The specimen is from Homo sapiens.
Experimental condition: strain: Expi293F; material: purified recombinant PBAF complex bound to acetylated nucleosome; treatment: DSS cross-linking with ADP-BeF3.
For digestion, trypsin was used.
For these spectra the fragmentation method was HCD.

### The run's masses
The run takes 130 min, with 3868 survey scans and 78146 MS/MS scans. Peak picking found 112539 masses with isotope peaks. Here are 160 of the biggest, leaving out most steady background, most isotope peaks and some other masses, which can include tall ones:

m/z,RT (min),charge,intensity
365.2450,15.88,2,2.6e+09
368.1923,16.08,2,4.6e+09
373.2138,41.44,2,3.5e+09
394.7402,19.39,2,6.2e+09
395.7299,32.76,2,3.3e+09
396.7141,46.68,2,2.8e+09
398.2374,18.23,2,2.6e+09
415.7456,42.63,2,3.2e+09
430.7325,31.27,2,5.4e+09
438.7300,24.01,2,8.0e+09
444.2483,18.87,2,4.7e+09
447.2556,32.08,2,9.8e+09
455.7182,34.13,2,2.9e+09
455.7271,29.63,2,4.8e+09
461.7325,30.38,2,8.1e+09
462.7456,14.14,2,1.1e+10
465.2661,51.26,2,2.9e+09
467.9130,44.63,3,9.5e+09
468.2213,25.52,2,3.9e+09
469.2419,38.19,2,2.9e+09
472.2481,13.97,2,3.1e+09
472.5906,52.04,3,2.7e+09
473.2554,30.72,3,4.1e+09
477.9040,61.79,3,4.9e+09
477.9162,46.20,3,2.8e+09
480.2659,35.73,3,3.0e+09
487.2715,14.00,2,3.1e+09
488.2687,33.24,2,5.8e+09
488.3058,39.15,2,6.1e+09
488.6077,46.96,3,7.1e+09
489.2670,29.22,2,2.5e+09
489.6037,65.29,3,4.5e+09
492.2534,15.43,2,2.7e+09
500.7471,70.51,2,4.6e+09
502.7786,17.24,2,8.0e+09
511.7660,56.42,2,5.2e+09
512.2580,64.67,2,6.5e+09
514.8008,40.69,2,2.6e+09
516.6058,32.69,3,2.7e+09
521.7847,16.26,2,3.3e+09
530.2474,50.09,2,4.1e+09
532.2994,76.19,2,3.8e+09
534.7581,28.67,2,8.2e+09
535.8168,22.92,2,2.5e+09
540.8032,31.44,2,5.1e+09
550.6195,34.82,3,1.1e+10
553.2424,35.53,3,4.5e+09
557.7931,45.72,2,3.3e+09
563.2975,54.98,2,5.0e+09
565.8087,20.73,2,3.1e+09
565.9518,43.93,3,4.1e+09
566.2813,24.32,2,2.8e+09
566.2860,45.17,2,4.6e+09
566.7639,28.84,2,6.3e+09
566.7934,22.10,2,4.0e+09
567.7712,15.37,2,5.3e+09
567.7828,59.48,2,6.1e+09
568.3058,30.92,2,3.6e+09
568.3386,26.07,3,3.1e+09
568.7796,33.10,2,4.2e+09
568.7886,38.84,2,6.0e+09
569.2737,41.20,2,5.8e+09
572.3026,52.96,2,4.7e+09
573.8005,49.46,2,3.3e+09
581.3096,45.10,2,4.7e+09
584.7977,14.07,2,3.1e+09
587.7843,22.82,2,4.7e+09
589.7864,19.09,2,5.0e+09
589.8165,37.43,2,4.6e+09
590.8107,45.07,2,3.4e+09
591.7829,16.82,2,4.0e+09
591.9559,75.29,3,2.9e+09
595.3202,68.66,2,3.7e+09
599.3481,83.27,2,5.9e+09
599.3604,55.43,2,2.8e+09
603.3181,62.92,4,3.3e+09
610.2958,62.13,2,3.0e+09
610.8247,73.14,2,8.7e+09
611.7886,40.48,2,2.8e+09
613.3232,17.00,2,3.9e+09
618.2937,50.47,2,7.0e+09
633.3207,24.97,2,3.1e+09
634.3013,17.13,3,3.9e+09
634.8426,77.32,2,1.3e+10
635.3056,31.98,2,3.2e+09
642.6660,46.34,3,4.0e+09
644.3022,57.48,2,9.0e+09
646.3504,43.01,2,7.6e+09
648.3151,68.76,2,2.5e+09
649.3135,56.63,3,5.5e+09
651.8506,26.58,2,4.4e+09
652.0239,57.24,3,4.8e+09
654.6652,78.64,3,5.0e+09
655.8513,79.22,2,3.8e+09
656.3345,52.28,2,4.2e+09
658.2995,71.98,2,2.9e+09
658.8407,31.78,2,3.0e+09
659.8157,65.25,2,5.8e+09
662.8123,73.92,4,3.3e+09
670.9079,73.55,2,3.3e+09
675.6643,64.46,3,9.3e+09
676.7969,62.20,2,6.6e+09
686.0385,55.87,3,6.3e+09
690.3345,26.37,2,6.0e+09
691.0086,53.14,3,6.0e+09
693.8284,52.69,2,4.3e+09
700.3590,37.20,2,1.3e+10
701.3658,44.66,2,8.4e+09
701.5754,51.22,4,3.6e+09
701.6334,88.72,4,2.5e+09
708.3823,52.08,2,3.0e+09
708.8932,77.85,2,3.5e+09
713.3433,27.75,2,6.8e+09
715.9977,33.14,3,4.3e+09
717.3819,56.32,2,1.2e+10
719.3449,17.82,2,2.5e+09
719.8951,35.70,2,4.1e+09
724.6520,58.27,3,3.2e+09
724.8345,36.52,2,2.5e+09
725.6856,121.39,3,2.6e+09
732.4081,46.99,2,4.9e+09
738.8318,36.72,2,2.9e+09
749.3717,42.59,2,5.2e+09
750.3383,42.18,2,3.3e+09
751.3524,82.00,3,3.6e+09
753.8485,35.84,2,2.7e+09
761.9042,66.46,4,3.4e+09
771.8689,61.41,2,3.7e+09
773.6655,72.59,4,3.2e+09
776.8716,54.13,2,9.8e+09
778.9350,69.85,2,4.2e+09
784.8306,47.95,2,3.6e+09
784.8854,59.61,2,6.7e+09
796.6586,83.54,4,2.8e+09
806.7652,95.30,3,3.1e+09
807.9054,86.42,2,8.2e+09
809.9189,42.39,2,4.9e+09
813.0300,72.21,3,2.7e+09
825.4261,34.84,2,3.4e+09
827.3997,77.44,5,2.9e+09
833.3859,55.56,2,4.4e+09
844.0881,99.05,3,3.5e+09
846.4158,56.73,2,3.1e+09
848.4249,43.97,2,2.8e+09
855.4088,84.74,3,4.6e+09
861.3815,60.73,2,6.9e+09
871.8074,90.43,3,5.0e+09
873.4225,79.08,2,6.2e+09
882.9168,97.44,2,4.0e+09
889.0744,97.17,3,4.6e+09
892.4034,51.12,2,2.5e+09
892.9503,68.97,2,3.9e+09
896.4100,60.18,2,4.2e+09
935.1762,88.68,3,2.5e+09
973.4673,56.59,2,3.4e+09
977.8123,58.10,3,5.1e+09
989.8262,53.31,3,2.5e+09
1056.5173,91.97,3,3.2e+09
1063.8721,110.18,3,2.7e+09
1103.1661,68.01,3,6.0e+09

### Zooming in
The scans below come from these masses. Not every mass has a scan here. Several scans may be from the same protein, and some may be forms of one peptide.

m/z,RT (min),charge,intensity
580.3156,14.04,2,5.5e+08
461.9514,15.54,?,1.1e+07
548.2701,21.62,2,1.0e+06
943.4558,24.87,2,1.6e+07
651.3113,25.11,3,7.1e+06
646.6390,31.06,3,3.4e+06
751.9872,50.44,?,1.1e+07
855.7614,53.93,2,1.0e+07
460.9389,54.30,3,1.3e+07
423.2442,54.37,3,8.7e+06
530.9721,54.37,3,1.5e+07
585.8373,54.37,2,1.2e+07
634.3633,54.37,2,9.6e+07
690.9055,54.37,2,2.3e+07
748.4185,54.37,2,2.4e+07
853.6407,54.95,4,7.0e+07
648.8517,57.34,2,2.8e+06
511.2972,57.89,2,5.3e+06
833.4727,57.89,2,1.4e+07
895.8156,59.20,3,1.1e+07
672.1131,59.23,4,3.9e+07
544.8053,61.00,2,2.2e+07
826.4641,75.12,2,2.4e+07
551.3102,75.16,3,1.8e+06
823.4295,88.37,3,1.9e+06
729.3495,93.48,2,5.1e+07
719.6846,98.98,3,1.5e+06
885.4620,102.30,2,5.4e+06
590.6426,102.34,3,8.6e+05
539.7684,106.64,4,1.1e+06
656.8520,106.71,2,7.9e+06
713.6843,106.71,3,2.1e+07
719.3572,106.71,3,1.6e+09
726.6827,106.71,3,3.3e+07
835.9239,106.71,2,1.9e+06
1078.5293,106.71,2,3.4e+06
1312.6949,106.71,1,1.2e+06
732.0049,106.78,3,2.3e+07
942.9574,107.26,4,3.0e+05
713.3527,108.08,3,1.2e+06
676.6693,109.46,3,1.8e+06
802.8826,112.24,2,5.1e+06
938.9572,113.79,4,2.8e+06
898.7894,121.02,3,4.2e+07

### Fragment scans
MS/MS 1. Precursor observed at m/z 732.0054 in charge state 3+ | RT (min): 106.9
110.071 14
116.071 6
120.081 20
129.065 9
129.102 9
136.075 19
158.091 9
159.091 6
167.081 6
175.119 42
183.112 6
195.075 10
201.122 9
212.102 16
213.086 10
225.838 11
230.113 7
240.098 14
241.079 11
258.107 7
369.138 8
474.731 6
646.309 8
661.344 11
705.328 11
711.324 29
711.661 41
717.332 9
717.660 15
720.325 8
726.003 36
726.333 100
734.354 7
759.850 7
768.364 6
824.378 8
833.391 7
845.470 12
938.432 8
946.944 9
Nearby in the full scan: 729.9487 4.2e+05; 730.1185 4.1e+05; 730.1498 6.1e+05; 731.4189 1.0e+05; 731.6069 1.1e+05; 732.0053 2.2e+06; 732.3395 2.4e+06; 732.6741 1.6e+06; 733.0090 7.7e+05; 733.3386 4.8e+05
Identified fragments: y1 +R = 175.119, y5 = 661.344, y7 +AL = 845.470, y16³⁺ = 646.309, b2 +QE = 258.107, y1-NH3 = 158.091, b2-H2O = 240.098, b2-NH3 = 241.079, b3-H2O = 369.138, a2 = 230.113, precursor-H2O³⁺ = 726.003, precursor-NH3³⁺ = 726.333
ID: QEEVEQTPLQEALNQLMR plus a calcium ion in place of two protons (+37.947 Da), site not determined
How sure: 40%
From: Bromodomain-containing protein 7 (BRD7, Q9NPI1), if the peptide is right

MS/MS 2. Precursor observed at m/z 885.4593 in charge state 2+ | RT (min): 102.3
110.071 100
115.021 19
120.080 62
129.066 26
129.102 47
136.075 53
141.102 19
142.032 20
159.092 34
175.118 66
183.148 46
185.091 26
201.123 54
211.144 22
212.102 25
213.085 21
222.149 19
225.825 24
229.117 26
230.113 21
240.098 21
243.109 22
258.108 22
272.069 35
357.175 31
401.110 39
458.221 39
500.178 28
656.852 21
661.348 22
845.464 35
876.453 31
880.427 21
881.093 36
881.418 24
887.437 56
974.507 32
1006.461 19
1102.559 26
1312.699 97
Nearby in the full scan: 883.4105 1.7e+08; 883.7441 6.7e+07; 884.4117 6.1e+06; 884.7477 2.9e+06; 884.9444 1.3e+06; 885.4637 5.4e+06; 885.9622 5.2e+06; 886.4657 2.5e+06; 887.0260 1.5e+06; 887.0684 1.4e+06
Identified fragments: y1 +R = 175.118, y5 = 661.348, y7 +AL = 845.464, y8 +E = 974.507, y9 +Q = 1102.559, y11 +PL = 1312.699, y11²⁺ = 656.852, b2 +VE = 229.117, b3 +Q = 357.175, b4 +T = 458.221, a2 = 201.123, precursor-H2O²⁺ = 876.453
ID: VEQTPLQEALNQLMR
How sure: 99%
From: Bromodomain-containing protein 7 (BRD7, Q9NPI1)

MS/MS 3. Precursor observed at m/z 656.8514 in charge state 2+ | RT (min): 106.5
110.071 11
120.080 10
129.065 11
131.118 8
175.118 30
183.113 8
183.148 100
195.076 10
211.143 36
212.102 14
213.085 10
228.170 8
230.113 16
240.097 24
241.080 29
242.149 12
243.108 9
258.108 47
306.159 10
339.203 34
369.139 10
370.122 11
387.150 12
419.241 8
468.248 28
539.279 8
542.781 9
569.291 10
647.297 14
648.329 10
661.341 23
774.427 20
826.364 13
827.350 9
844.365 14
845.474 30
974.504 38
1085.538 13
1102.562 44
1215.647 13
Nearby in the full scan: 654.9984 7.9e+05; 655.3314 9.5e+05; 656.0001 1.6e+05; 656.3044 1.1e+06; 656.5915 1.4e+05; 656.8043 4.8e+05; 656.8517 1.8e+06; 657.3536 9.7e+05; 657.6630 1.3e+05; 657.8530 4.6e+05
Compared with scan 2, this peptide measures about 457.22 Da lighter. Recurring here: that scan's y1, y5, y8 and y9.
Identified fragments: y1 +R = 175.118, y2 +M = 306.159, y3 +L = 419.241, y5 +NQ = 661.341, y6 +L = 774.427, y8 +EA = 974.504, y9 +Q = 1102.562, y10 +L = 1215.647, b2 +PL = 211.143, b3 +Q = 339.203, b4 +E = 468.248, b5 +A = 539.279, y9-NH3 = 1085.538, y9-H2O²⁺ = 542.781, a2 = 183.148, internal QE-CO = 230.113, internal QE-H2O = 240.097, internal LQ = 242.149, internal NQ = 243.108, internal QE = 258.108
ID: PLQEALNQLMR
How sure: 99%
From: Bromodomain-containing protein 7 (BRD7, Q9NPI1)

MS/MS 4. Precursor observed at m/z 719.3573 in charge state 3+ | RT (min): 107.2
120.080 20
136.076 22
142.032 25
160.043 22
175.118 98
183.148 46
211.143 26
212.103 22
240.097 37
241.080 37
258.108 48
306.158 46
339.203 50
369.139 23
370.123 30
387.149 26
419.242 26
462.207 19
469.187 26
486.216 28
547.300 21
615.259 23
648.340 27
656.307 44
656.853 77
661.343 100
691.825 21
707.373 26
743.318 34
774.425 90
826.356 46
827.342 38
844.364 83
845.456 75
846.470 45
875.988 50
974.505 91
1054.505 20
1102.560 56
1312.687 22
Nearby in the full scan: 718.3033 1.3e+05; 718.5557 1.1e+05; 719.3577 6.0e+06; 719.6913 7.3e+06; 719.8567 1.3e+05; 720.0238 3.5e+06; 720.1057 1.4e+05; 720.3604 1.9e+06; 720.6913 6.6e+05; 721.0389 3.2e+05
Compared with scan 2, this peptide measures about 386.15 Da heavier. The peaks in common include that scan's y1, y5, y7, y8, y9, y11 and y11²⁺. Moved by the same mass: that scan's b2 to 615.259 (b5 here), b3 to 743.318 (b6 here), b4 to 844.364 (b7 here).
Identified fragments: y1 +R = 175.118, y2 +M = 306.158, y3 +L = 419.242, y4 +Q = 547.300, y5 +N = 661.343, y6 +L = 774.425, y7 +A = 845.456, y8 +E = 974.505, y9 +Q = 1102.560, y11 +PL = 1312.687, y11²⁺ = 656.853, y12²⁺ +T = 707.373, b2 +QE = 258.108, b3 +E = 387.149, b4 +V = 486.216, b5 +E = 615.259, b6 +Q = 743.318, b7 +T = 844.364, b9 +PL = 1054.505, y11-NH3²⁺ = 648.340, b2-H2O = 240.097, b2-NH3 = 241.080, b3-H2O = 369.139, b3-NH3 = 370.123, b4-NH3 = 469.187, b7-H2O = 826.356, b7-NH3 = 827.342, internal PL-CO = 183.148, internal PL = 211.143, internal PLQ = 339.203
ID: QEEVEQTPLQEALNQLMR
How sure: 99%
From: Bromodomain-containing protein 7 (BRD7, Q9NPI1)

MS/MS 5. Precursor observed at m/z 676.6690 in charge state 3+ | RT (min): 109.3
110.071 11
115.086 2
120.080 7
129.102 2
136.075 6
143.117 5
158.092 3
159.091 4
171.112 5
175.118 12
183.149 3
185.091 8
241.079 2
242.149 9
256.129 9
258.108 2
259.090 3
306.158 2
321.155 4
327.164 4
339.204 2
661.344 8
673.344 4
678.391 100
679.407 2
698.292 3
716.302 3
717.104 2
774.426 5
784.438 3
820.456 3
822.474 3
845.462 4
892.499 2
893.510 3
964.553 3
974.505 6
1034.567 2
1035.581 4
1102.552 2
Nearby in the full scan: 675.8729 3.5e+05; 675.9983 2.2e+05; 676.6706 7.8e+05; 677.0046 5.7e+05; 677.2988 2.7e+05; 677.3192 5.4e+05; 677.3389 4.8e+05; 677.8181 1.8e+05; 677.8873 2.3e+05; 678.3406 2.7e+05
Against scan 4, the neutral mass is about 128.06 Da lighter. Recurring here: scan 4's y1, y2, y5, y6, y7, y8 and y9. Moved by the same mass: that scan's b3 to 259.090 (b2 here), b7 to 716.302 (b6 here).
Identified fragments: y1 +R = 175.118, y2 +M = 306.158, y5 +NQL = 661.344, y6 +L = 774.426, y7 +A = 845.462, y8 +E = 974.505, y9 +Q = 1102.552, b2 +EE = 259.090, b6 = 716.302, y1-NH3 = 158.092, b2-H2O = 241.079, b6-H2O = 698.292
ID: EEVEQTPLQEALNQLMR
How sure: 99%
From: Bromodomain-containing protein 7 (BRD7, Q9NPI1)

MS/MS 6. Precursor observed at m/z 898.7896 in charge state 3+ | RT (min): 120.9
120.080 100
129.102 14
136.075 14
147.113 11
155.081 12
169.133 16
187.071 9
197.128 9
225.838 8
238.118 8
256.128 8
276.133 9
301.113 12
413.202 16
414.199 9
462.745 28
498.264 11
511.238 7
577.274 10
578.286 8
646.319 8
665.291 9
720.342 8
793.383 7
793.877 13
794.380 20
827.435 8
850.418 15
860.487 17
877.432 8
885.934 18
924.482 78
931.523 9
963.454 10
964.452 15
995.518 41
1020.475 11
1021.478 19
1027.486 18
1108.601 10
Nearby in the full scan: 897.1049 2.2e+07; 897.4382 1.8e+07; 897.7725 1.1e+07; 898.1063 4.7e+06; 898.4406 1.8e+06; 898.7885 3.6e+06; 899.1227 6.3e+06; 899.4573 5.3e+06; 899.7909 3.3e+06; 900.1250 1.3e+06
Identified fragments: y1 +K = 147.113, y7 = 827.435, y8 +P = 924.482, y8²⁺ = 462.745, y9 +A = 995.518, y9²⁺ = 498.264, y10 +I = 1108.601, b6 = 646.319, b7 +F = 793.383, b9 +SF = 1027.486, b13²⁺ = 720.342, b14²⁺ +F = 793.877, b15²⁺ +I = 850.418, b16²⁺ +A = 885.934, y1-H2O = 129.102, y8-CH4SO = 860.487, y9-CH4SO = 931.523, b16-NH3²⁺ = 877.432, internal PG = 155.081, internal PV-CO = 169.133, internal PV = 197.128, internal PSA-H2O = 238.118, internal PSA = 256.128, internal PVTD = 413.202, internal PGYSM[+15.9949]I = 665.291, immonium F = 120.080, immonium Y = 136.075, b14²⁺ M+1 = 794.380
ID: KDPSAFFSFPVTDFIAPGYSM[+15.9949]IIK
How sure: 90%
From: Bromodomain-containing protein 7 (BRD7, Q9NPI1)

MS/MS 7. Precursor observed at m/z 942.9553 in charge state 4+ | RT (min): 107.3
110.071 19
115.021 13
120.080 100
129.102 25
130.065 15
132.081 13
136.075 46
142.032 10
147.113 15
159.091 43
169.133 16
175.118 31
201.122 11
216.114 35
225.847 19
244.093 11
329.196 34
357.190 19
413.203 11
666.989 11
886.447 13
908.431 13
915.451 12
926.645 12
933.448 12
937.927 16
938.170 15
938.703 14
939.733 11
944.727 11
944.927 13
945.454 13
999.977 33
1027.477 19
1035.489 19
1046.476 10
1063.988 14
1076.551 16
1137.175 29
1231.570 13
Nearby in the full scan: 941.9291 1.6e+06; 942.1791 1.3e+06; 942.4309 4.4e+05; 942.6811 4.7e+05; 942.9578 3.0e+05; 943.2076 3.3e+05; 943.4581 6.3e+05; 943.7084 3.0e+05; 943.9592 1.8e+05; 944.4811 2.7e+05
Identified fragments: y1 +K = 147.113, y10³⁺ = 413.203, y17²⁺ = 999.977, y17³⁺ = 666.989, y18²⁺ +A = 1035.489, b9 = 1027.477, y1-H2O = 129.102, precursor-NH3⁴⁺ = 938.703, immonium H = 110.071, immonium F = 120.080, immonium Y = 136.075
ID: KDPSAFFSFPVTDFIAPGYSMIIKHPM[+15.9949]DFSTMK
How sure: 30%
Next best: KDPSAFFSFPVTDFIAPGYSM[+15.9949]IIKHPMDFSTMK (confidence 20%); KDPSAFFSFPVTDFIAPGYSMIIKHPMDFSTM[+15.9949]K (confidence 10%)
From: Bromodomain-containing protein 7 (BRD7, Q9NPI1), if the peptide is right

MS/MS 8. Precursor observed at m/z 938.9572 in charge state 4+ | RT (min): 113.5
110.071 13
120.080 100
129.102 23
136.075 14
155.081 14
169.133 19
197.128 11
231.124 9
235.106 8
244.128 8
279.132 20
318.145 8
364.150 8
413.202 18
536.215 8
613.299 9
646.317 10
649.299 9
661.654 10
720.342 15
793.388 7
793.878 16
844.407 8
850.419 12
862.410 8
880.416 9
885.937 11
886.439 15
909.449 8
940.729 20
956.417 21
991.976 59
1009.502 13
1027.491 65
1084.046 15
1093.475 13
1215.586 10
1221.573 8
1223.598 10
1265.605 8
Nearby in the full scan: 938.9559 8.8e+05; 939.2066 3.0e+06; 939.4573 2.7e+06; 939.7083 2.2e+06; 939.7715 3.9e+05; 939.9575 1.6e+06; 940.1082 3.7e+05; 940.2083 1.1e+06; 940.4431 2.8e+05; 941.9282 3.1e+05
Compared with scan 6, the neutral mass is about 1058.45 Da heavier. Recurring here: scan 6's b6, b7, b9, b13²⁺, b14²⁺, b15²⁺ and b16²⁺. Moved by the same mass, divided by the ion's charge: scan 6's y8²⁺ to 991.976 (y17²⁺ here).
Identified fragments: y5 = 613.299, y8 +PMD = 956.417, y9 +H = 1093.475, y10 +K = 1221.573, y17²⁺ = 991.976, y17³⁺ = 661.654, y19²⁺ +IA = 1084.046, y22²⁺ +TDF = 1265.605, y24³⁺ +PV = 909.449, b2 +KD = 244.128, b6 = 646.317, b7 +F = 793.388, b8 +S = 880.416, b9 +F = 1027.491, b11 +PV = 1223.598, b13²⁺ +TD = 720.342, b14²⁺ +F = 793.878, b15²⁺ +I = 850.419, b16²⁺ +A = 885.937, y1-H2O = 129.102, b8-H2O = 862.410, internal PG = 155.081, internal PV-CO = 169.133, internal PV = 197.128, internal FS = 235.106, internal PGY = 318.145, internal TDF = 364.150, internal PVTD = 413.202, internal PGYSM = 536.215, internal PGYSMI = 649.299, immonium H = 110.071, immonium F = 120.080, immonium Y = 136.075, b16²⁺ M+1 = 886.439
ID: KDPSAFFSFPVTDFIAPGYSMIIKHPMDFSTMK
How sure: 90%
From: Bromodomain-containing protein 7 (BRD7, Q9NPI1)

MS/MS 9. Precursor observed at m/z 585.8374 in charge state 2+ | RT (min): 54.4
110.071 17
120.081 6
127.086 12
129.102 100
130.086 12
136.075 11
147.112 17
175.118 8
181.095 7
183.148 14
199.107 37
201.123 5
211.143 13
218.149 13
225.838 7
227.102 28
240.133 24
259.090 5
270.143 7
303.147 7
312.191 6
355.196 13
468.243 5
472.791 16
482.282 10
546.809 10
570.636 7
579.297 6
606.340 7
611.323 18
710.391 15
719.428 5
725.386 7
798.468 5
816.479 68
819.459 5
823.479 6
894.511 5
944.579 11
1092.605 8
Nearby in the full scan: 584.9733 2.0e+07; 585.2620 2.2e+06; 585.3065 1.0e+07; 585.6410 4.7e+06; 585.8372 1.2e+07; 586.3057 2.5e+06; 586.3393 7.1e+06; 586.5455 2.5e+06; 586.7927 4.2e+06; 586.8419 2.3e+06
Identified fragments: y1 +K = 147.112, y2 +A = 218.149, y6 = 606.340, y7 +L = 719.428, y8 +P = 816.479, y9 +K = 944.579, y9²⁺ = 472.791, b2 +PE = 227.102, b3 +K = 355.196, y1-H2O = 129.102, y1-NH3 = 130.086, y2-NH3 = 201.123, y8-H2O = 798.468, a2 = 199.107, internal PL-CO = 183.148, internal PL = 211.143, internal PLT = 312.191
ID: PEKPLTSSLAK
How sure: 99%
From: Bromodomain-containing protein 7 (BRD7, Q9NPI1)

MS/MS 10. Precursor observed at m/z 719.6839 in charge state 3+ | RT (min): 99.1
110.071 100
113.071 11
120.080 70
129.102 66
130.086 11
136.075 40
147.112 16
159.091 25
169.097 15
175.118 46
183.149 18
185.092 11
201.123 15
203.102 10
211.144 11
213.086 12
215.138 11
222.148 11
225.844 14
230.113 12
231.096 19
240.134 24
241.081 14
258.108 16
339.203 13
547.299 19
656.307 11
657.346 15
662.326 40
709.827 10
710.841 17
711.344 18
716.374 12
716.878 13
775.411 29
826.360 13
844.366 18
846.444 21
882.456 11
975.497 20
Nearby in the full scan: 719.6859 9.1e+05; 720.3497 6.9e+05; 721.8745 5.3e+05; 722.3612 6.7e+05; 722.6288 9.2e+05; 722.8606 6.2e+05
Against scan 4, the neutral mass is about 0.98 Da heavier. The peaks in common include scan 4's b2, b7, y1 and y4. Shifted by that mass, divided by the ion's charge: that scan's y5 to 662.326, y6 to 775.411, y7 to 846.444, y8 to 975.497, y11²⁺ to 657.346.
Identified fragments: y1 +R = 175.118, y4 +QLM = 547.299, y5 +N[+0.9840] = 662.326, y6 +L = 775.411, y7 +A = 846.444, y8 +E = 975.497, y11²⁺ +PLQ = 657.346, b2 +QE = 258.108, b7 = 844.366, b2-NH3 = 241.081, b7-H2O = 826.360, a2 = 230.113, internal PLQ = 339.203
ID: QEEVEQTPLQEALN[+0.9840]QLMR
How sure: 90%
From: Bromodomain-containing protein 7 (BRD7, Q9NPI1)

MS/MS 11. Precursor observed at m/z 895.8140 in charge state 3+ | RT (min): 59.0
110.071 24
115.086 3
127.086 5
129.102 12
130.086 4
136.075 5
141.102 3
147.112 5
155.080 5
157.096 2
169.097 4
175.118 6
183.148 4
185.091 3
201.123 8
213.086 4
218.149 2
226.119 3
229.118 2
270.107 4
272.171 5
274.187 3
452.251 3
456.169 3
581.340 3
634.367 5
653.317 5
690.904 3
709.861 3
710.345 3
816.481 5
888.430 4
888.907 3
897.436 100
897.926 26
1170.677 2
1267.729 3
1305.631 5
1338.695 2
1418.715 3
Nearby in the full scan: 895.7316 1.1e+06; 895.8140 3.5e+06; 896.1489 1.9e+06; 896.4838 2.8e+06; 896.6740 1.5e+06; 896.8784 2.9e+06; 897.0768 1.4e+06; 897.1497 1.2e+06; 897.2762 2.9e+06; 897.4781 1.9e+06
Relative to scan 9, this peptide measures about 1514.76 Da heavier. The peaks in common include that scan's y1, y2 and y8.
Identified fragments: y1 +K = 147.112, y2 +A = 218.149, y8 = 816.481, y11 +PEK = 1170.677, y12 +P = 1267.729, y12²⁺ = 634.367, y13²⁺ +L = 690.904, b2 +DL = 229.118, b11 = 1305.631, b11²⁺ = 653.317, b12 +L = 1418.715, b12²⁺ = 709.861, y1-H2O = 129.102, y1-NH3 = 130.086, a2 = 201.123, internal PPEK = 452.251, internal PVRLD = 581.340, immonium H = 110.071
ID: DLQC[+57.0215]HAPVRLDLPPEKPLTSSLAK
How sure: 90%
From: Bromodomain-containing protein 7 (BRD7, Q9NPI1)

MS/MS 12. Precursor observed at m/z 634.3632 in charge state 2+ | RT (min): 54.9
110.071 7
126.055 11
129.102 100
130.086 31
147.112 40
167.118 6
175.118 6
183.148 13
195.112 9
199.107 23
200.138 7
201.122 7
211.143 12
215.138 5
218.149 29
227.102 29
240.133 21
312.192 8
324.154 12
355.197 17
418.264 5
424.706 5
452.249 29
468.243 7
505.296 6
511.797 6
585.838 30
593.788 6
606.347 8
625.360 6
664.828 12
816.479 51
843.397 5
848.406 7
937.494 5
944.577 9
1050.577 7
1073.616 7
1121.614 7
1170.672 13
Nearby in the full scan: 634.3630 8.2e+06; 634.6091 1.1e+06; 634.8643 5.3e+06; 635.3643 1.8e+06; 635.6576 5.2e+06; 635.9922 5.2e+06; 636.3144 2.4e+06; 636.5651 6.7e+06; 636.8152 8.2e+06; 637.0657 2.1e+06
Compared with scan 9, this peptide measures about 97.05 Da heavier. The two peak together, so the shorter may have broken off the longer in the ion source. The peaks in common include scan 9's y1, y2, y6, y8 and y9. Moved by the same mass: that scan's b2 to 324.154 (b3 here), b3 to 452.249 (b4 here).
Identified fragments: y1 +K = 147.112, y2 +A = 218.149, y4 +SL = 418.264, y5 +S = 505.296, y6 +T = 606.347, y8 +PL = 816.479, y9 +K = 944.577, y10 +E = 1073.616, y11 +P = 1170.672, y11²⁺ = 585.838, b2 +PP = 195.112, b3 +E = 324.154, b4 +K = 452.249, b9 = 937.494, b10 +L = 1050.577, b11 +A = 1121.614, y1-H2O = 129.102, y1-NH3 = 130.086, y2-H2O = 200.138, y2-NH3 = 201.122, a2 = 167.118, precursor-H2O²⁺ = 625.360, internal PL-CO = 183.148, internal PE-CO = 199.107, internal PL = 211.143, internal LT = 215.138, internal PE = 227.102, internal PLT = 312.192, internal PEK = 355.197
ID: PPEKPLTSSLAK
How sure: 99%
From: Bromodomain-containing protein 7 (BRD7, Q9NPI1)

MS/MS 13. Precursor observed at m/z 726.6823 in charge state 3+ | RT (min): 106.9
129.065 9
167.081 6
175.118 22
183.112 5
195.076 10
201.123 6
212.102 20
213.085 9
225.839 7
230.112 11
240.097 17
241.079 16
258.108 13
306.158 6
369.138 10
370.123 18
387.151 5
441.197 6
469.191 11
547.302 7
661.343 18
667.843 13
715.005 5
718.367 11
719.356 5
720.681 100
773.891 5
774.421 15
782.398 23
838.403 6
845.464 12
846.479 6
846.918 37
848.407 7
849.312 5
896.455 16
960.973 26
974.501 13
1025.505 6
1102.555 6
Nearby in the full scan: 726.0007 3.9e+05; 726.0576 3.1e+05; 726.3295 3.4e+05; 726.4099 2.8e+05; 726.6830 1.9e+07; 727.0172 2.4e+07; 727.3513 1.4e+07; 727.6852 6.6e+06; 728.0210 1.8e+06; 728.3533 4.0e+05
Identified fragments: none
ID: none found

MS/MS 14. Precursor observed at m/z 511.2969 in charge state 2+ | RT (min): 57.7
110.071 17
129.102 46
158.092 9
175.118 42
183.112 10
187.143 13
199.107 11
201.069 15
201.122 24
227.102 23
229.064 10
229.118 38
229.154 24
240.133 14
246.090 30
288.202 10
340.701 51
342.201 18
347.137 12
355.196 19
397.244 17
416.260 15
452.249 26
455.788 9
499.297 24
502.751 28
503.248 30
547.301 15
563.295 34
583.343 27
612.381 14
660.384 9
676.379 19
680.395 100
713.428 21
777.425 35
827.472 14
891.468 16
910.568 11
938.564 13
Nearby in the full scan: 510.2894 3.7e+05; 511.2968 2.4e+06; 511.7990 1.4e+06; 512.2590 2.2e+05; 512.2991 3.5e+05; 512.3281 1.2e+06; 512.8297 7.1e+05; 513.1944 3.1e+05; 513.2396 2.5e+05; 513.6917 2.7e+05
Identified fragments: y2 +PL = 229.154, y5 +PEK = 583.343, y6 +P = 680.395, y6²⁺ = 340.701, y7²⁺ +L = 397.244, b2 +LD = 229.118, b3 +L = 342.201, a2 = 201.122, internal PEK = 355.196, internal PPEK = 452.249
ID: LDLPPEKPL
How sure: 98%
From: Bromodomain-containing protein 7 (BRD7, Q9NPI1)

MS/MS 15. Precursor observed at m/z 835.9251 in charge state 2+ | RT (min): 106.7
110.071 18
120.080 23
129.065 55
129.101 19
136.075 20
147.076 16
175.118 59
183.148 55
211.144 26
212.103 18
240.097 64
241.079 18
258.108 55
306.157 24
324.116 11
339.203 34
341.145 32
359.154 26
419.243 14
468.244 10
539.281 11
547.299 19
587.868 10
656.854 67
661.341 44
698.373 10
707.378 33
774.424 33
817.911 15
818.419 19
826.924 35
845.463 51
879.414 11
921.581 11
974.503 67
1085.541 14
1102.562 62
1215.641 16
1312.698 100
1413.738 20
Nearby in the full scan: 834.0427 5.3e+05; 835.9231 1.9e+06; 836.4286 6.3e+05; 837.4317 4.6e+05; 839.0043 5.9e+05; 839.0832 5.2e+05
Relative to scan 2, the neutral mass is about 99.07 Da lighter. Shared peaks include that scan's y1, y5, y7, y8, y9, y11 and y11²⁺. Moved by the same mass: scan 2's b3 to 258.108 (b2 here), b4 to 359.154 (b3 here).
Identified fragments: y1 +R = 175.118, y2 +M = 306.157, y3 +L = 419.243, y4 +Q = 547.299, y5 +N = 661.341, y6 +L = 774.424, y7 +A = 845.463, y8 +E = 974.503, y9 +Q = 1102.562, y10 +L = 1215.641, y11 +P = 1312.698, y11²⁺ = 656.854, y12 +T = 1413.738, y12²⁺ = 707.378, b2 +EQ = 258.108, b3 +T = 359.154, y9-NH3 = 1085.541, y12-H2O²⁺ = 698.373, b2-H2O = 240.097, b2-NH3 = 241.079, b3-H2O = 341.145, b8-H2O = 879.414, precursor-H2O²⁺ = 826.924, internal PL-CO = 183.148, internal PL = 211.144, internal PLQ = 339.203, internal PLQE = 468.244, internal PLQEA = 539.281
ID: EQTPLQEALNQLMR
How sure: 99%
From: Bromodomain-containing protein 7 (BRD7, Q9NPI1)

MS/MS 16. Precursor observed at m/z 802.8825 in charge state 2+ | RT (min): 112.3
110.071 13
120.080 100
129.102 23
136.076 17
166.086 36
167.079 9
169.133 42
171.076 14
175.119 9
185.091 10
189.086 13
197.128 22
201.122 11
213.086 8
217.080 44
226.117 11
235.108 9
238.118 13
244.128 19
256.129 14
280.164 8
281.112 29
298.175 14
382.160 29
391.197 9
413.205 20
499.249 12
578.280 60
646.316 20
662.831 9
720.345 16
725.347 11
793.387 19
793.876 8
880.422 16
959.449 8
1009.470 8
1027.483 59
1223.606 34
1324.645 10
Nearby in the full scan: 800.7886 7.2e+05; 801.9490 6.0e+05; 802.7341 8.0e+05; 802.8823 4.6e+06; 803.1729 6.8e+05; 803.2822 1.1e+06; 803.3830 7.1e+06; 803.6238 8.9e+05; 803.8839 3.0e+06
Against scan 8, this peptide measures about 2148.05 Da lighter. Shared peaks include that scan's b2, b6, b7, b8, b9, b11 and b13²⁺.
Identified fragments: y1 +F = 166.086, y2 +D = 281.112, y3 +T = 382.160, y5 +PV = 578.280, y6 +F = 725.347, y8 +FS = 959.449, b2 +KD = 244.128, b5 +PSA = 499.249, b6 +F = 646.316, b7 +F = 793.387, b8 +S = 880.422, b9 +F = 1027.483, b11 +PV = 1223.606, b12 +T = 1324.645, b12²⁺ = 662.831, b13²⁺ +D = 720.345, b2-H2O = 226.117, b9-H2O = 1009.470, precursor-H2O²⁺ = 793.876, internal PS-H2O = 167.079, internal PV-CO = 169.133, internal PS = 185.091, internal TD-CO = 189.086, internal PV = 197.128, internal VT = 201.122, internal DP = 213.086, internal TD = 217.080, internal FS = 235.108, internal PSA-H2O = 238.118, internal PSA = 256.129, internal PVT-H2O = 280.164, internal PVT = 298.175, immonium F = 120.080
ID: KDPSAFFSFPVTDF
How sure: 99%
From: Bromodomain-containing protein 7 (BRD7, Q9NPI1)

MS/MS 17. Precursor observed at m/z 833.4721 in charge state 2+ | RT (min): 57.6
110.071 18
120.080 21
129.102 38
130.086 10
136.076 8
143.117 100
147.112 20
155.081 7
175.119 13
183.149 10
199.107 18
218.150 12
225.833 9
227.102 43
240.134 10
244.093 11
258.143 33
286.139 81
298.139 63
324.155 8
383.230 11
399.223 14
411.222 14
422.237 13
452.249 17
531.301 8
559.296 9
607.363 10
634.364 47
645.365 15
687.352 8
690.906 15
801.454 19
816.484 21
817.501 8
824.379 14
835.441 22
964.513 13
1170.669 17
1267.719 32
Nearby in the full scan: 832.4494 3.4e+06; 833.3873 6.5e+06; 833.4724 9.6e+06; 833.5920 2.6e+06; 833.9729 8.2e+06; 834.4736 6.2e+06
Identified fragments: y1 +K = 147.112, y2 +A = 218.150, y8 = 816.484, y11 +PEK = 1170.669, y12 +P = 1267.719, y12²⁺ = 634.364, y13²⁺ +L = 690.906, b2 +[+57.0215]-LD = 286.139, b3 +L = 399.223, y1-H2O = 129.102, y1-NH3 = 130.086, a1 = 143.117, a2 = 258.143, internal PE-CO = 199.107, internal PE = 227.102, internal PPE = 324.155, internal PPEK = 452.249
ID: [+57.0215]-LDLPPEKPLTSSLAK
How sure: 30%
Next best: LD[+57.0215]LPPEKPLTSSLAK (confidence 10%)
From: Bromodomain-containing protein 7 (BRD7, Q9NPI1), if the peptide is right

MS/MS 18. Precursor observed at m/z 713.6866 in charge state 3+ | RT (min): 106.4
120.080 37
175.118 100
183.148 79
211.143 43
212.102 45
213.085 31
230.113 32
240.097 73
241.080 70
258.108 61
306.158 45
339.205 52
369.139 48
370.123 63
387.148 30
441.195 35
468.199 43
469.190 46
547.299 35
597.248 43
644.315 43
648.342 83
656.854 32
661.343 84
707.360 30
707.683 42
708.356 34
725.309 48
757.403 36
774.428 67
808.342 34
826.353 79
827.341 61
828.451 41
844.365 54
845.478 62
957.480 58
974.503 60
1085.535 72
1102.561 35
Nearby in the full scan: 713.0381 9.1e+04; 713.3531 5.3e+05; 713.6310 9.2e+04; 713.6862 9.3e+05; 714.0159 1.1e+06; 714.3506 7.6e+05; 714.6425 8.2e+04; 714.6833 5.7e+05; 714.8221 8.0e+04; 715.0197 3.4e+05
Against scan 4, the neutral mass is about 17.01 Da lighter. Shared peaks include scan 4's y1, y2, y4, y5, y6, y8, y9 and y11²⁺. Moved by the same mass: scan 4's b7 to 827.341.
Identified fragments: y1 +R = 175.118, y2 +M = 306.158, y4 +QL = 547.299, y5 +N = 661.343, y6 +L = 774.428, y8 +EA = 974.503, y9 +Q = 1102.561, y11²⁺ +PL = 656.854, b2 +[-17.0265]-QE = 241.080, b3 +E = 370.123, b4 +V = 469.190, b7 +EQT = 827.341, y5-NH3 = 644.315, y6-NH3 = 757.403, y8-NH3 = 957.480, y9-NH3 = 1085.535, y11-NH3²⁺ = 648.342, a2 = 213.085, a4 = 441.195, precursor-H2O³⁺ = 707.683, internal PL-CO = 183.148, internal PL = 211.143, internal QT-H2O = 212.102, internal QT = 230.113, internal EQ-H2O = 240.097, internal EQ = 258.108
ID: [-17.0265]-QEEVEQTPLQEALNQLMR
How sure: 90%
From: Bromodomain-containing protein 7 (BRD7, Q9NPI1)

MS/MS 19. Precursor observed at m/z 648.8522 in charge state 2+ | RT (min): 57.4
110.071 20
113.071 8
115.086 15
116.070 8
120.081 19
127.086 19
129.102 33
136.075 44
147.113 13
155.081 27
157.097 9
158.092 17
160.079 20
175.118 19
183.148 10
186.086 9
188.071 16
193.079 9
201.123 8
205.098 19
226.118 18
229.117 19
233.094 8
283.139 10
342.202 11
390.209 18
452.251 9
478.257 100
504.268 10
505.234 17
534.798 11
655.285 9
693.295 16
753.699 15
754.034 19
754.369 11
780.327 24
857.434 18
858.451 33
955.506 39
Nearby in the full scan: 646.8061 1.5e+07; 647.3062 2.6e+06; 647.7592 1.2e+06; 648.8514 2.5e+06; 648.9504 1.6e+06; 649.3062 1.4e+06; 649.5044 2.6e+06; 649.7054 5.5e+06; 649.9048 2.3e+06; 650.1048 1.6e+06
Against scan 14, this peptide measures about 275.11 Da heavier. The peaks in common include scan 14's b2 and b3. Shifted by that mass, divided by the ion's charge: scan 14's y2 to 504.268 (y5 here), y5 to 858.451 (y8 here), y6 to 955.506 (y9 here), y6²⁺ to 478.257 (y9²⁺ here), y7²⁺ to 534.798 (y10²⁺ here).
Identified fragments: y2 +SS = 193.079, y5 +PLT = 504.268, y8 +PEK = 858.451, y9 +P = 955.506, y9²⁺ = 478.257, y10²⁺ +L = 534.798, b2 +LD = 229.117, b3 +L = 342.202, a2 = 201.123, internal PPEK = 452.251
ID: LDLPPEKPLTSS
How sure: 80%
From: Bromodomain-containing protein 7 (BRD7, Q9NPI1), if the peptide is right

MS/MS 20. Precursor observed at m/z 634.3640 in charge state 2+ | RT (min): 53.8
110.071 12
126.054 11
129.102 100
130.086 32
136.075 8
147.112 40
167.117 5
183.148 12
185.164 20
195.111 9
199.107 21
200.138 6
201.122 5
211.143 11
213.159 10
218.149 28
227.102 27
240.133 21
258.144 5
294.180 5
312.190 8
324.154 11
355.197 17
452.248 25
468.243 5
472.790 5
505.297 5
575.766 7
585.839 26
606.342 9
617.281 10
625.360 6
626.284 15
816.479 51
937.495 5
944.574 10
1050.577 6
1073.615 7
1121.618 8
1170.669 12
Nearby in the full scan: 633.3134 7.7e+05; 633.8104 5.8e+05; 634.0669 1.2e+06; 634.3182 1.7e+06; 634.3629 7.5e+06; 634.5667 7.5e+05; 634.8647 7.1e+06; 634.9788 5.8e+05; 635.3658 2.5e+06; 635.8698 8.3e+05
Same precursor as scan 12. Recurring here: scan 12's y2, y5, y6, y8, y9, y10, y11 and y11²⁺.
Identified fragments: y1 +K = 147.112, y2 +A = 218.149, y5 +SSL = 505.297, y6 +T = 606.342, y8 +PL = 816.479, y9 +K = 944.574, y9²⁺ = 472.790, y10 +E = 1073.615, y11 +P = 1170.669, y11²⁺ = 585.839, b2 +PP = 195.111, b3 +E = 324.154, b4 +K = 452.248, b9 = 937.495, b10 +L = 1050.577, b11 +A = 1121.618, y1-H2O = 129.102, y1-NH3 = 130.086, y2-H2O = 200.138, y2-NH3 = 201.122, a2 = 167.117, precursor-H2O²⁺ = 625.360, internal PL-CO = 183.148, internal PE-CO = 199.107, internal PL = 211.143, internal PE = 227.102, internal EK-H2O = 240.133, internal EK = 258.144, internal PLT-H2O = 294.180, internal PLT = 312.190, internal PEK = 355.197
ID: PPEKPLTSSLAK
How sure: 99%
From: Bromodomain-containing protein 7 (BRD7, Q9NPI1)

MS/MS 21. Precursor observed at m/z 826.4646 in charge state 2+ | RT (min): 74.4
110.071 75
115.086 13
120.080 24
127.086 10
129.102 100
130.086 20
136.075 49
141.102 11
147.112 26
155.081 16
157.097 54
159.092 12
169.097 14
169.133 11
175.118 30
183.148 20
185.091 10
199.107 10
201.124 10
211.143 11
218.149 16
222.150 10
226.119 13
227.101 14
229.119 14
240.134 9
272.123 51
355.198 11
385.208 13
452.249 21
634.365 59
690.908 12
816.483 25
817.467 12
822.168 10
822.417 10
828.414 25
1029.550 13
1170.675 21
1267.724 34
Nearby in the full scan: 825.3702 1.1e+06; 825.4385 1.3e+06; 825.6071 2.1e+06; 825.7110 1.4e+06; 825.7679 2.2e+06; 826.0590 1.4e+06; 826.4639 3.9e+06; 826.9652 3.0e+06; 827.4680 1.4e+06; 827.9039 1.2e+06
Relative to scan 20, the neutral mass is about 384.20 Da heavier. Shared peaks include that scan's y1, y2, y8 and y11.
Identified fragments: y1 +K = 147.112, y2 +A = 218.149, y8 = 816.483, y11 +PEK = 1170.675, y12 +P = 1267.724, y12²⁺ = 634.365, y13²⁺ +L = 690.908, b1 +[+43.0058]-L = 157.097, b2 +D = 272.123, b3 +L = 385.208, y1-NH3 = 130.086, y2-NH3 = 201.124, a1 = 129.102, precursor-H2O²⁺ = 817.467, internal LP-CO = 183.148, internal PE-CO = 199.107, internal LP = 211.143, internal PE = 227.101, internal DL = 229.119, internal PEK = 355.198, internal PPEK = 452.249
ID: [+43.0058]-LDLPPEKPLTSSLAK
How sure: 85%
From: Bromodomain-containing protein 7 (BRD7, Q9NPI1)

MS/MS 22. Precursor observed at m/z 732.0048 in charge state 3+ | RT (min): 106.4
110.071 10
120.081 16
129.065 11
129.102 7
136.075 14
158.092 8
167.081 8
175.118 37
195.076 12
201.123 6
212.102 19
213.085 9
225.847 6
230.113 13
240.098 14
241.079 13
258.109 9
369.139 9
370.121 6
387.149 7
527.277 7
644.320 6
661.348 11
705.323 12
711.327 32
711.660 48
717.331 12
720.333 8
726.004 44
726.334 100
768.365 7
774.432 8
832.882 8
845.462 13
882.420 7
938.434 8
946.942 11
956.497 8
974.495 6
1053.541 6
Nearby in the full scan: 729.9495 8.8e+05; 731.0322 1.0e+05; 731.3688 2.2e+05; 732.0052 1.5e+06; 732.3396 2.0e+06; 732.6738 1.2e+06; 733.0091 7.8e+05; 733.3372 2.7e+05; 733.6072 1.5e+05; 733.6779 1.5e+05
Identified fragments: y1 +R = 175.118, y5 = 661.348, y6 +L = 774.432, y7 +A = 845.462, y8 +E = 974.495, b2 +QE = 258.109, b3 +E = 387.149, y1-NH3 = 158.092, y5-NH3 = 644.320, y8-H2O = 956.497, b2-H2O = 240.098, b2-NH3 = 241.079, b3-H2O = 369.139, b3-NH3 = 370.121, a2 = 230.113, precursor-H2O³⁺ = 726.004, precursor-NH3³⁺ = 726.334
ID: QEEVEQTPLQEALNQLMR with a calcium ion in place of two protons (+37.947 Da) (unlocalised)
How sure: 40%
From: Bromodomain-containing protein 7 (BRD7, Q9NPI1), if the peptide is right

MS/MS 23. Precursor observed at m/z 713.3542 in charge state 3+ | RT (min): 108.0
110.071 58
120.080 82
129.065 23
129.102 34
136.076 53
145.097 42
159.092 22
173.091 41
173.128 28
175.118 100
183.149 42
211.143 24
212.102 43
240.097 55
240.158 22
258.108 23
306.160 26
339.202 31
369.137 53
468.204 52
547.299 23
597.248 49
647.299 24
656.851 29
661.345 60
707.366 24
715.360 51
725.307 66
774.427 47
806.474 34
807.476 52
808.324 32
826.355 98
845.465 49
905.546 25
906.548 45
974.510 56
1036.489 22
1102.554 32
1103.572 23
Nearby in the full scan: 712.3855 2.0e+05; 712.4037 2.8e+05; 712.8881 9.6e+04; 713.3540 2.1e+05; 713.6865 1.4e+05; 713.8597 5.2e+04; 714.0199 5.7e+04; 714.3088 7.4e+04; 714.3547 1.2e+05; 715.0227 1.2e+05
Identified fragments: y1 +R = 175.118, y2 +M = 306.160, y4 +QL = 547.299, y5 +N = 661.345, y6 +L = 774.427, y7 +A = 845.465, y8 +E = 974.510, y9 +Q = 1102.554, y11²⁺ +PL = 656.851, b2 +QE = 258.108, b7 = 826.355, b9 +PL = 1036.489, b2-H2O = 240.097, b3-H2O = 369.137, b4-H2O = 468.204, b5-H2O = 597.248, b6-H2O = 725.307, internal PL-CO = 183.149, internal PL = 211.143, internal QT[-18.0106] = 212.102, internal PLQ = 339.202
ID: QEEVEQT[-18.0106]PLQEALNQLMR
How sure: 35%
Next best: QEE[-18.0106]VEQTPLQEALNQLMR (confidence 25%); QEEVE[-18.0106]QTPLQEALNQLMR (confidence 25%)
From: Bromodomain-containing protein 7 (BRD7, Q9NPI1)

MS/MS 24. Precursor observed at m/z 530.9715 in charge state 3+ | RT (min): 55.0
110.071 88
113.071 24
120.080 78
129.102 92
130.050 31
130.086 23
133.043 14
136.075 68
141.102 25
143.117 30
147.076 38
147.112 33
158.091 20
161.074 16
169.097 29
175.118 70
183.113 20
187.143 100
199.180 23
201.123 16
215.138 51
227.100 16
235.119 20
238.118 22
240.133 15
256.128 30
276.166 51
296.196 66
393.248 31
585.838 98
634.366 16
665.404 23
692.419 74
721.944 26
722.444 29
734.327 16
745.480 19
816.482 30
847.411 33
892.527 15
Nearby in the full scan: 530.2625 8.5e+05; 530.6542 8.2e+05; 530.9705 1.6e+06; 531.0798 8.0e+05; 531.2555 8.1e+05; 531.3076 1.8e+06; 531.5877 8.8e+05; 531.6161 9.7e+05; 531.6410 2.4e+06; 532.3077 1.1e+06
Identified fragments: y1 +K = 147.112, y8 = 816.482, y11²⁺ +PEK = 585.838, y12²⁺ +P = 634.366, y1-H2O = 129.102, y1-NH3 = 130.086, y2-NH3 = 201.123, a2 = 183.113, a3 = 296.196
ID: LD[-18.0106]LPPEKPLTSSLAK
How sure: 40%
From: Bromodomain-containing protein 7 (BRD7, Q9NPI1), if the peptide is right

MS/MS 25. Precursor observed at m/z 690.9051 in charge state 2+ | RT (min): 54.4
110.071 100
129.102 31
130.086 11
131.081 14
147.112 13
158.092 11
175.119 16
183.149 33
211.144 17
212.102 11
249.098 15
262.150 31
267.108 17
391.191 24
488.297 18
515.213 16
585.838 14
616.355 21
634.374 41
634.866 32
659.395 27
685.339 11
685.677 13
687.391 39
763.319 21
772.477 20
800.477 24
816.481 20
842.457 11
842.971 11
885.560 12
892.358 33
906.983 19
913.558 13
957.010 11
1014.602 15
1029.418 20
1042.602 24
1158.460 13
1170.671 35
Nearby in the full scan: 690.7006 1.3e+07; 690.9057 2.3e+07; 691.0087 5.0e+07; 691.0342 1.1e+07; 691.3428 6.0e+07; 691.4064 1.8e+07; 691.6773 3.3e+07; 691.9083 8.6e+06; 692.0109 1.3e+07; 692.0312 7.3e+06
Compared with scan 20, this peptide measures about 113.08 Da heavier. The two peak together, so the shorter may have broken off the longer in the ion source. The peaks in common include scan 20's y1, y8, y11 and y11²⁺.
Identified fragments: y1 +K = 147.112, y8 = 816.481, y11 +PEK = 1170.671, y11²⁺ = 585.838, b2 +LP = 211.144, y1-H2O = 129.102, y1-NH3 = 130.086, a2 = 183.149
ID: LPPEKPLTSSLAK
How sure: 85%
From: Bromodomain-containing protein 7 (BRD7, Q9NPI1)

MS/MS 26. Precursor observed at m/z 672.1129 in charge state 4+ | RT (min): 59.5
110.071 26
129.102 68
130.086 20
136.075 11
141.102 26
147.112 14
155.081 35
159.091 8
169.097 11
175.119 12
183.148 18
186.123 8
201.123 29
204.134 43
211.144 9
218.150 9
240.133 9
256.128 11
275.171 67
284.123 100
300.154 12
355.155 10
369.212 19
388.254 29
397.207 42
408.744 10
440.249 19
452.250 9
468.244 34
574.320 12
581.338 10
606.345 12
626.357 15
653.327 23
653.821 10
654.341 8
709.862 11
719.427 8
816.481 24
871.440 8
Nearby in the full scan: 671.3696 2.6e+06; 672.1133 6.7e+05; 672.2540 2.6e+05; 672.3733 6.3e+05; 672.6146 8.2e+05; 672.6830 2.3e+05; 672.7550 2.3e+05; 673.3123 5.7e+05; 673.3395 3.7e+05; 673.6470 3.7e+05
Same neutral mass as scan 11, at another charge. Recurring here: scan 11's b11²⁺, b12²⁺, y1, y2 and y8.
Identified fragments: y1 +K = 147.112, y2 +A = 218.150, y6 = 606.345, y7 +L = 719.427, y8 +P = 816.481, y8²⁺ = 408.744, b11²⁺ = 653.327, b12²⁺ +L = 709.862, b15²⁺ +PPE = 871.440, y1-H2O = 129.102, y1-NH3 = 130.086, a2 = 201.123, internal PPEK = 452.250, internal PVRLD = 581.338, immonium H = 110.071
ID: DLQC[+57.0215]HAPVRLDLPPEKPLTSSLAK
How sure: 90%
From: Bromodomain-containing protein 7 (BRD7, Q9NPI1)

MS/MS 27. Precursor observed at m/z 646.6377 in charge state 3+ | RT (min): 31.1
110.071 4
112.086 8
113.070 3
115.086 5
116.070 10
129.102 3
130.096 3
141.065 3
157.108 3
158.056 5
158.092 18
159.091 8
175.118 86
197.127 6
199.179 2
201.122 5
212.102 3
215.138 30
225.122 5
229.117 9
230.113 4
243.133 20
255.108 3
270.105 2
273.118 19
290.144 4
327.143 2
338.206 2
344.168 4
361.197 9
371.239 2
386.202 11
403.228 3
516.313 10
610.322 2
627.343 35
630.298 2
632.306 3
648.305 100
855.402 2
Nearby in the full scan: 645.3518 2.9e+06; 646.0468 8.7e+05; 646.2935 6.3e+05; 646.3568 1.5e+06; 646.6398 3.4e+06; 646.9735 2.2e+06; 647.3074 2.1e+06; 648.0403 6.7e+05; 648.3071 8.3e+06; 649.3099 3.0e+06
Identified fragments: none
ID: unassigned

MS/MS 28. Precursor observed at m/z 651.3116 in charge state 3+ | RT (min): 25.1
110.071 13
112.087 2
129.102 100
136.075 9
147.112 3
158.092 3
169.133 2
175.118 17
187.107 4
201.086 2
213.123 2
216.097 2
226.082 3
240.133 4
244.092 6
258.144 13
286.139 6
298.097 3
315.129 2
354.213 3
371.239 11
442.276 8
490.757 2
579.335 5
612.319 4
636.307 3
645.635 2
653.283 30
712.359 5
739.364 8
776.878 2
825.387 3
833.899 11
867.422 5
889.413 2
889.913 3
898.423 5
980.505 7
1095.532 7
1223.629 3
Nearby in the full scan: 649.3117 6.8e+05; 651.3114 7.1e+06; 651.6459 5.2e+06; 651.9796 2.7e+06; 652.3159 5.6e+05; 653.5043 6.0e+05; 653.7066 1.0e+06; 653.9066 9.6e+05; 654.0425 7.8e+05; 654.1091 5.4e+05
Identified fragments: y1 +R = 175.118, y3 +PV = 371.239, y4 +A = 442.276, y5 +H = 579.335, y6 +C[+57.0215] = 739.364, y7 +Q = 867.422, y8 +L = 980.505, y8²⁺ = 490.757, y9 +D = 1095.532, y10 +K = 1223.629, y10²⁺ = 612.319, y12²⁺ +AE = 712.359, y13²⁺ +E = 776.878, y14²⁺ +N = 833.899, y15²⁺ +E = 898.423, b2 +[+57.0215]-VE = 286.139, b15²⁺ = 889.413, y1-NH3 = 158.092, y3-NH3 = 354.213, y14-NH3²⁺ = 825.387, y15-NH3²⁺ = 889.913, a1 = 129.102, a2 = 258.144, precursor-NH3³⁺ = 645.635, internal EA = 201.086, internal EN-CO = 216.097, internal EN-H2O = 226.082, internal EN = 244.092, internal C[+57.0215]H = 298.097, internal NEA = 315.129, immonium H = 110.071, immonium R-NH3 = 112.087
ID: [+57.0215]-VENEAEKDLQC[+57.0215]HAPVR
How sure: 85%
From: Bromodomain-containing protein 7 (BRD7, Q9NPI1)

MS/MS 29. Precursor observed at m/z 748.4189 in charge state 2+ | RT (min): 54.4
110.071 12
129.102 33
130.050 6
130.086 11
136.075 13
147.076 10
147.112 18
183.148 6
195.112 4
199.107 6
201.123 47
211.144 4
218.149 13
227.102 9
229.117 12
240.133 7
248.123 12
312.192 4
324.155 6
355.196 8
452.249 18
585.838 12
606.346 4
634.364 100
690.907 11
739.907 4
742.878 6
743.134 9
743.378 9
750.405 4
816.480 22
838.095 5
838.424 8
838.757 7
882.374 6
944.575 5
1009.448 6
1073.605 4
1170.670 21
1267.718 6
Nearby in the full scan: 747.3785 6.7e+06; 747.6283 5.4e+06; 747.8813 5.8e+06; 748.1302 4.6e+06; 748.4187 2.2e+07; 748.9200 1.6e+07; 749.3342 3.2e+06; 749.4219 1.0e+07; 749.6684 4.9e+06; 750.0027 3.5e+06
Compared with scan 25, the neutral mass is about 115.03 Da heavier. The two peak together, so the shorter may have broken off the longer in the ion source. The peaks in common include that scan's y1, y8, y11 and y11²⁺.
Identified fragments: y1 +K = 147.112, y2 +A = 218.149, y6 = 606.346, y8 +PL = 816.480, y9 +K = 944.575, y11 +PE = 1170.670, y11²⁺ = 585.838, y12 +P = 1267.718, y12²⁺ = 634.364, y13²⁺ +L = 690.907, b2 +DL = 229.117, y1-H2O = 129.102, y1-NH3 = 130.086, a2 = 201.123, precursor-NH3²⁺ = 739.907, internal LP-CO = 183.148, internal PP = 195.112, internal PE-CO = 199.107, internal LP = 211.144, internal PE = 227.102, internal PLT = 312.192, internal PPE = 324.155, internal PEK = 355.196, internal PPEK = 452.249
ID: DLPPEKPLTSSLAK
How sure: 99%
From: Bromodomain-containing protein 7 (BRD7, Q9NPI1)

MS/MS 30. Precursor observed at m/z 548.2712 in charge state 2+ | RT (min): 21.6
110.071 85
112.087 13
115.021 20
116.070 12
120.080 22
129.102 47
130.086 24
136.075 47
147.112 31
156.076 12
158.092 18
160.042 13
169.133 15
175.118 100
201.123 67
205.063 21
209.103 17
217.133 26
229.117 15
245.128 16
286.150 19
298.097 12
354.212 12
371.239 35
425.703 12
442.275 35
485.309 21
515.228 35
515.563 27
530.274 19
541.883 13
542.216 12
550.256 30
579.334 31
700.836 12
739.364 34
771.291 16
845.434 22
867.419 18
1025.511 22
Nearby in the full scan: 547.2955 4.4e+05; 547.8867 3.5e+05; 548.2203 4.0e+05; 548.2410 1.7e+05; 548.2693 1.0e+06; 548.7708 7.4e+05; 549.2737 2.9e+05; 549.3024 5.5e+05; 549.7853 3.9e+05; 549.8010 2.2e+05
Against scan 28, the neutral mass is about 856.39 Da lighter. The peaks in common include scan 28's y1, y3, y4, y5, y6 and y7.
Identified fragments: y1 +R = 175.118, y3 +PV = 371.239, y4 +A = 442.275, y5 +H = 579.334, y6 +C[+57.0215] = 739.364, y7 +Q = 867.419, b2 +DL = 229.117, y1-NH3 = 158.092, y3-NH3 = 354.212, y7-NH3²⁺ = 425.703, a2 = 201.123, internal HA = 209.103, internal C[+57.0215]H = 298.097, immonium H = 110.071, immonium R-NH3 = 112.087
ID: DLQC[+57.0215]HAPVR
How sure: 99%
From: Bromodomain-containing protein 7 (BRD7, Q9NPI1)

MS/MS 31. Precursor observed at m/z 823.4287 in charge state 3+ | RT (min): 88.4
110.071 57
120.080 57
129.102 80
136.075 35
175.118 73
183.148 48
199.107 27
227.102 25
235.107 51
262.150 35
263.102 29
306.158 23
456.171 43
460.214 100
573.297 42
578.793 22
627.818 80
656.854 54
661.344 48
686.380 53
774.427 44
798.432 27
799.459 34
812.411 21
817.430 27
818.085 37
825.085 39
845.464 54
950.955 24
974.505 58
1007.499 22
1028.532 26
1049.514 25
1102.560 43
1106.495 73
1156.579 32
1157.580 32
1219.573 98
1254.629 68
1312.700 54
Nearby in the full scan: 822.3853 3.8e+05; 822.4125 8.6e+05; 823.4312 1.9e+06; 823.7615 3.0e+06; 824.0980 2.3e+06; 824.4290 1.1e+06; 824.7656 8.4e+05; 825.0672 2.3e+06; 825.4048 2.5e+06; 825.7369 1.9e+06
Relative to scan 4, this peptide measures about 312.21 Da heavier. Shared peaks include scan 4's y2, y5, y6, y7, y8, y9, y11 and y11²⁺. Moved by the same mass: scan 4's b4 to 798.432 (b7 here), b7 to 1156.579 (b10 here).
Identified fragments: y1 +R = 175.118, y2 +M = 306.158, y5 +NQL = 661.344, y6 +L = 774.427, y7 +A = 845.464, y8 +E = 974.505, y9 +Q = 1102.560, y11 +PL = 1312.700, y11²⁺ = 656.854, b7 = 798.432, b10 +EQT = 1156.579, b10²⁺ = 578.793, b14²⁺ = 812.411, precursor-H2O³⁺ = 817.430, b10 M+1 = 1157.580
ID: LAKQEEVEQTPLQEALNQLMR
How sure: 90%
From: Bromodomain-containing protein 7 (BRD7, Q9NPI1)

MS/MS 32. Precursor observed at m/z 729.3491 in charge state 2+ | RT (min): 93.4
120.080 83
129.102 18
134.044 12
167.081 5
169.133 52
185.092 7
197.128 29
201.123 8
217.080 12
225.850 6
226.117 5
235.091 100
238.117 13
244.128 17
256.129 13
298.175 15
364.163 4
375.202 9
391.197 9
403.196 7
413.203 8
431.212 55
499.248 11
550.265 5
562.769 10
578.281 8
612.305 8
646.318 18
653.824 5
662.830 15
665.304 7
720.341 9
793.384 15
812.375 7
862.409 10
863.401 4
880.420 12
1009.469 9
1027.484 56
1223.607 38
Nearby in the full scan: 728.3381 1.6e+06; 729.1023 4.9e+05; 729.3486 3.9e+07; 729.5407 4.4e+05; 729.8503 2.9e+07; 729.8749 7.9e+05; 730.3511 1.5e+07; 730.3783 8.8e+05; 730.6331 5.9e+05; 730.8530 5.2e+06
Relative to scan 16, the neutral mass is about 147.07 Da lighter. The peaks in common include scan 16's b2, b5, b6, b7, b8, b9, b11 and b12²⁺. Moved by the same mass: that scan's y2 to 134.044 (y1 here), y3 to 235.091 (y2 here), y5 to 431.212 (y4 here), y6 to 578.281 (y5 here), y8 to 812.375 (y7 here).
Identified fragments: y1 +D = 134.044, y2 +T = 235.091, y4 +PV = 431.212, y5 +F = 578.281, y6 +S = 665.304, y7 +F = 812.375, b2 +KD = 244.128, b5 +PSA = 499.248, b6 +F = 646.318, b7 +F = 793.384, b8 +S = 880.420, b9 +F = 1027.484, b10²⁺ +P = 562.769, b11 +V = 1223.607, b11²⁺ = 612.305, b12²⁺ +T = 662.830, y2-H2O = 217.080, y4-H2O = 413.203, b2-H2O = 226.117, b8-H2O = 862.409, b9-H2O = 1009.469, b12-H2O²⁺ = 653.824, precursor-H2O²⁺ = 720.341, internal PS-H2O = 167.081, internal PV-CO = 169.133, internal PS = 185.092, internal PV = 197.128, internal VT = 201.123, internal PSA-H2O = 238.117, internal PSA = 256.129, internal PVT = 298.175, internal PSAF = 403.196, internal PSAFF = 550.265, immonium F = 120.080
ID: KDPSAFFSFPVTD
How sure: 99%
From: Bromodomain-containing protein 7 (BRD7, Q9NPI1)

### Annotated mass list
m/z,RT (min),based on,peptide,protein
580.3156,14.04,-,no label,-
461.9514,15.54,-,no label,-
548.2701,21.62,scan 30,DLQC[+57.0215]HAPVR,BRD7
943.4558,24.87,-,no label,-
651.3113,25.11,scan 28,[+57.0215]-VENEAEKDLQC[+57.0215]HAPVR,BRD7
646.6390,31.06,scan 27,no label,-
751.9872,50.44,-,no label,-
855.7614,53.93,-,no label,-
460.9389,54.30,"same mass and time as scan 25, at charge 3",LPPEKPLTSSLAK,BRD7
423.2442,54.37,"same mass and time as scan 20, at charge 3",PPEKPLTSSLAK,BRD7
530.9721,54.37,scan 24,LD[-18.0106]LPPEKPLTSSLAK (only a guess),"BRD7, if the peptide is right"
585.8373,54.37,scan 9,PEKPLTSSLAK,BRD7
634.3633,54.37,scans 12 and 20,PPEKPLTSSLAK,BRD7
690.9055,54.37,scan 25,LPPEKPLTSSLAK,BRD7
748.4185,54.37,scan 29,DLPPEKPLTSSLAK,BRD7
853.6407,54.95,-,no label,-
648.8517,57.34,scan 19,LDLPPEKPLTSS (uncertain),"BRD7, if the peptide is right"
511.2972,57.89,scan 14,LDLPPEKPL,BRD7
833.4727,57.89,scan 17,[+57.0215]-LDLPPEKPLTSSLAK (only a guess),"BRD7, if the peptide is right"
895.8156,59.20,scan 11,DLQC[+57.0215]HAPVRLDLPPEKPLTSSLAK,BRD7
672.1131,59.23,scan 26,DLQC[+57.0215]HAPVRLDLPPEKPLTSSLAK,BRD7
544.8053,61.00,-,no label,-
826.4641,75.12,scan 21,[+43.0058]-LDLPPEKPLTSSLAK,BRD7
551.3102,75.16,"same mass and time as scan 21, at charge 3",[+43.0058]-LDLPPEKPLTSSLAK,BRD7
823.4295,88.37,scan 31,LAKQEEVEQTPLQEALNQLMR,BRD7
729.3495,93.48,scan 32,KDPSAFFSFPVTD,BRD7
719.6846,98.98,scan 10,QEEVEQTPLQEALN[+0.9840]QLMR,BRD7
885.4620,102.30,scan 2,VEQTPLQEALNQLMR,BRD7
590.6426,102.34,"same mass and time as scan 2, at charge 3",VEQTPLQEALNQLMR,BRD7
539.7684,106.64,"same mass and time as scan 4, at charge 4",QEEVEQTPLQEALNQLMR,BRD7
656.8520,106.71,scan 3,PLQEALNQLMR,BRD7
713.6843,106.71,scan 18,[-17.0265]-QEEVEQTPLQEALNQLMR,BRD7
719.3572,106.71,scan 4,QEEVEQTPLQEALNQLMR,BRD7
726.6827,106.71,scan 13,no label,-
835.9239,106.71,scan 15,EQTPLQEALNQLMR,BRD7
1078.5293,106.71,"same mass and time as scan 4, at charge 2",QEEVEQTPLQEALNQLMR,BRD7
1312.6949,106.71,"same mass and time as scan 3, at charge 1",PLQEALNQLMR,BRD7
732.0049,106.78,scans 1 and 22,QEEVEQTPLQEALNQLMR + a calcium ion in place of two protons (+37.947 Da) (site open) (only a guess),"BRD7, if the peptide is right"
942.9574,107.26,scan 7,KDPSAFFSFPVTDFIAPGYSMIIKHPM[+15.9949]DFSTMK (only a guess),"BRD7, if the peptide is right"
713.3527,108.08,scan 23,QEEVEQT[-18.0106]PLQEALNQLMR (site uncertain),BRD7
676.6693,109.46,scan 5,EEVEQTPLQEALNQLMR,BRD7
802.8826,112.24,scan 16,KDPSAFFSFPVTDF,BRD7
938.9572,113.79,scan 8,KDPSAFFSFPVTDFIAPGYSMIIKHPMDFSTMK,BRD7
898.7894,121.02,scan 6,KDPSAFFSFPVTDFIAPGYSM[+15.9949]IIK,BRD7

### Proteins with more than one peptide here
- Scans 2, 3, 4, 5, 6, 8, 9, 10, 11, 12, 14, 15, 16, 18, 20, 21, 23, 25, 26, 28, 29, 30, 31 and 32: 19 peptides of Bromodomain-containing protein 7 (BRD7, Q9NPI1). These scans cover residues 97-145 and 150-182 of its 651 residues. Scans 1, 7, 17, 19, 22 and 24 may belong here too.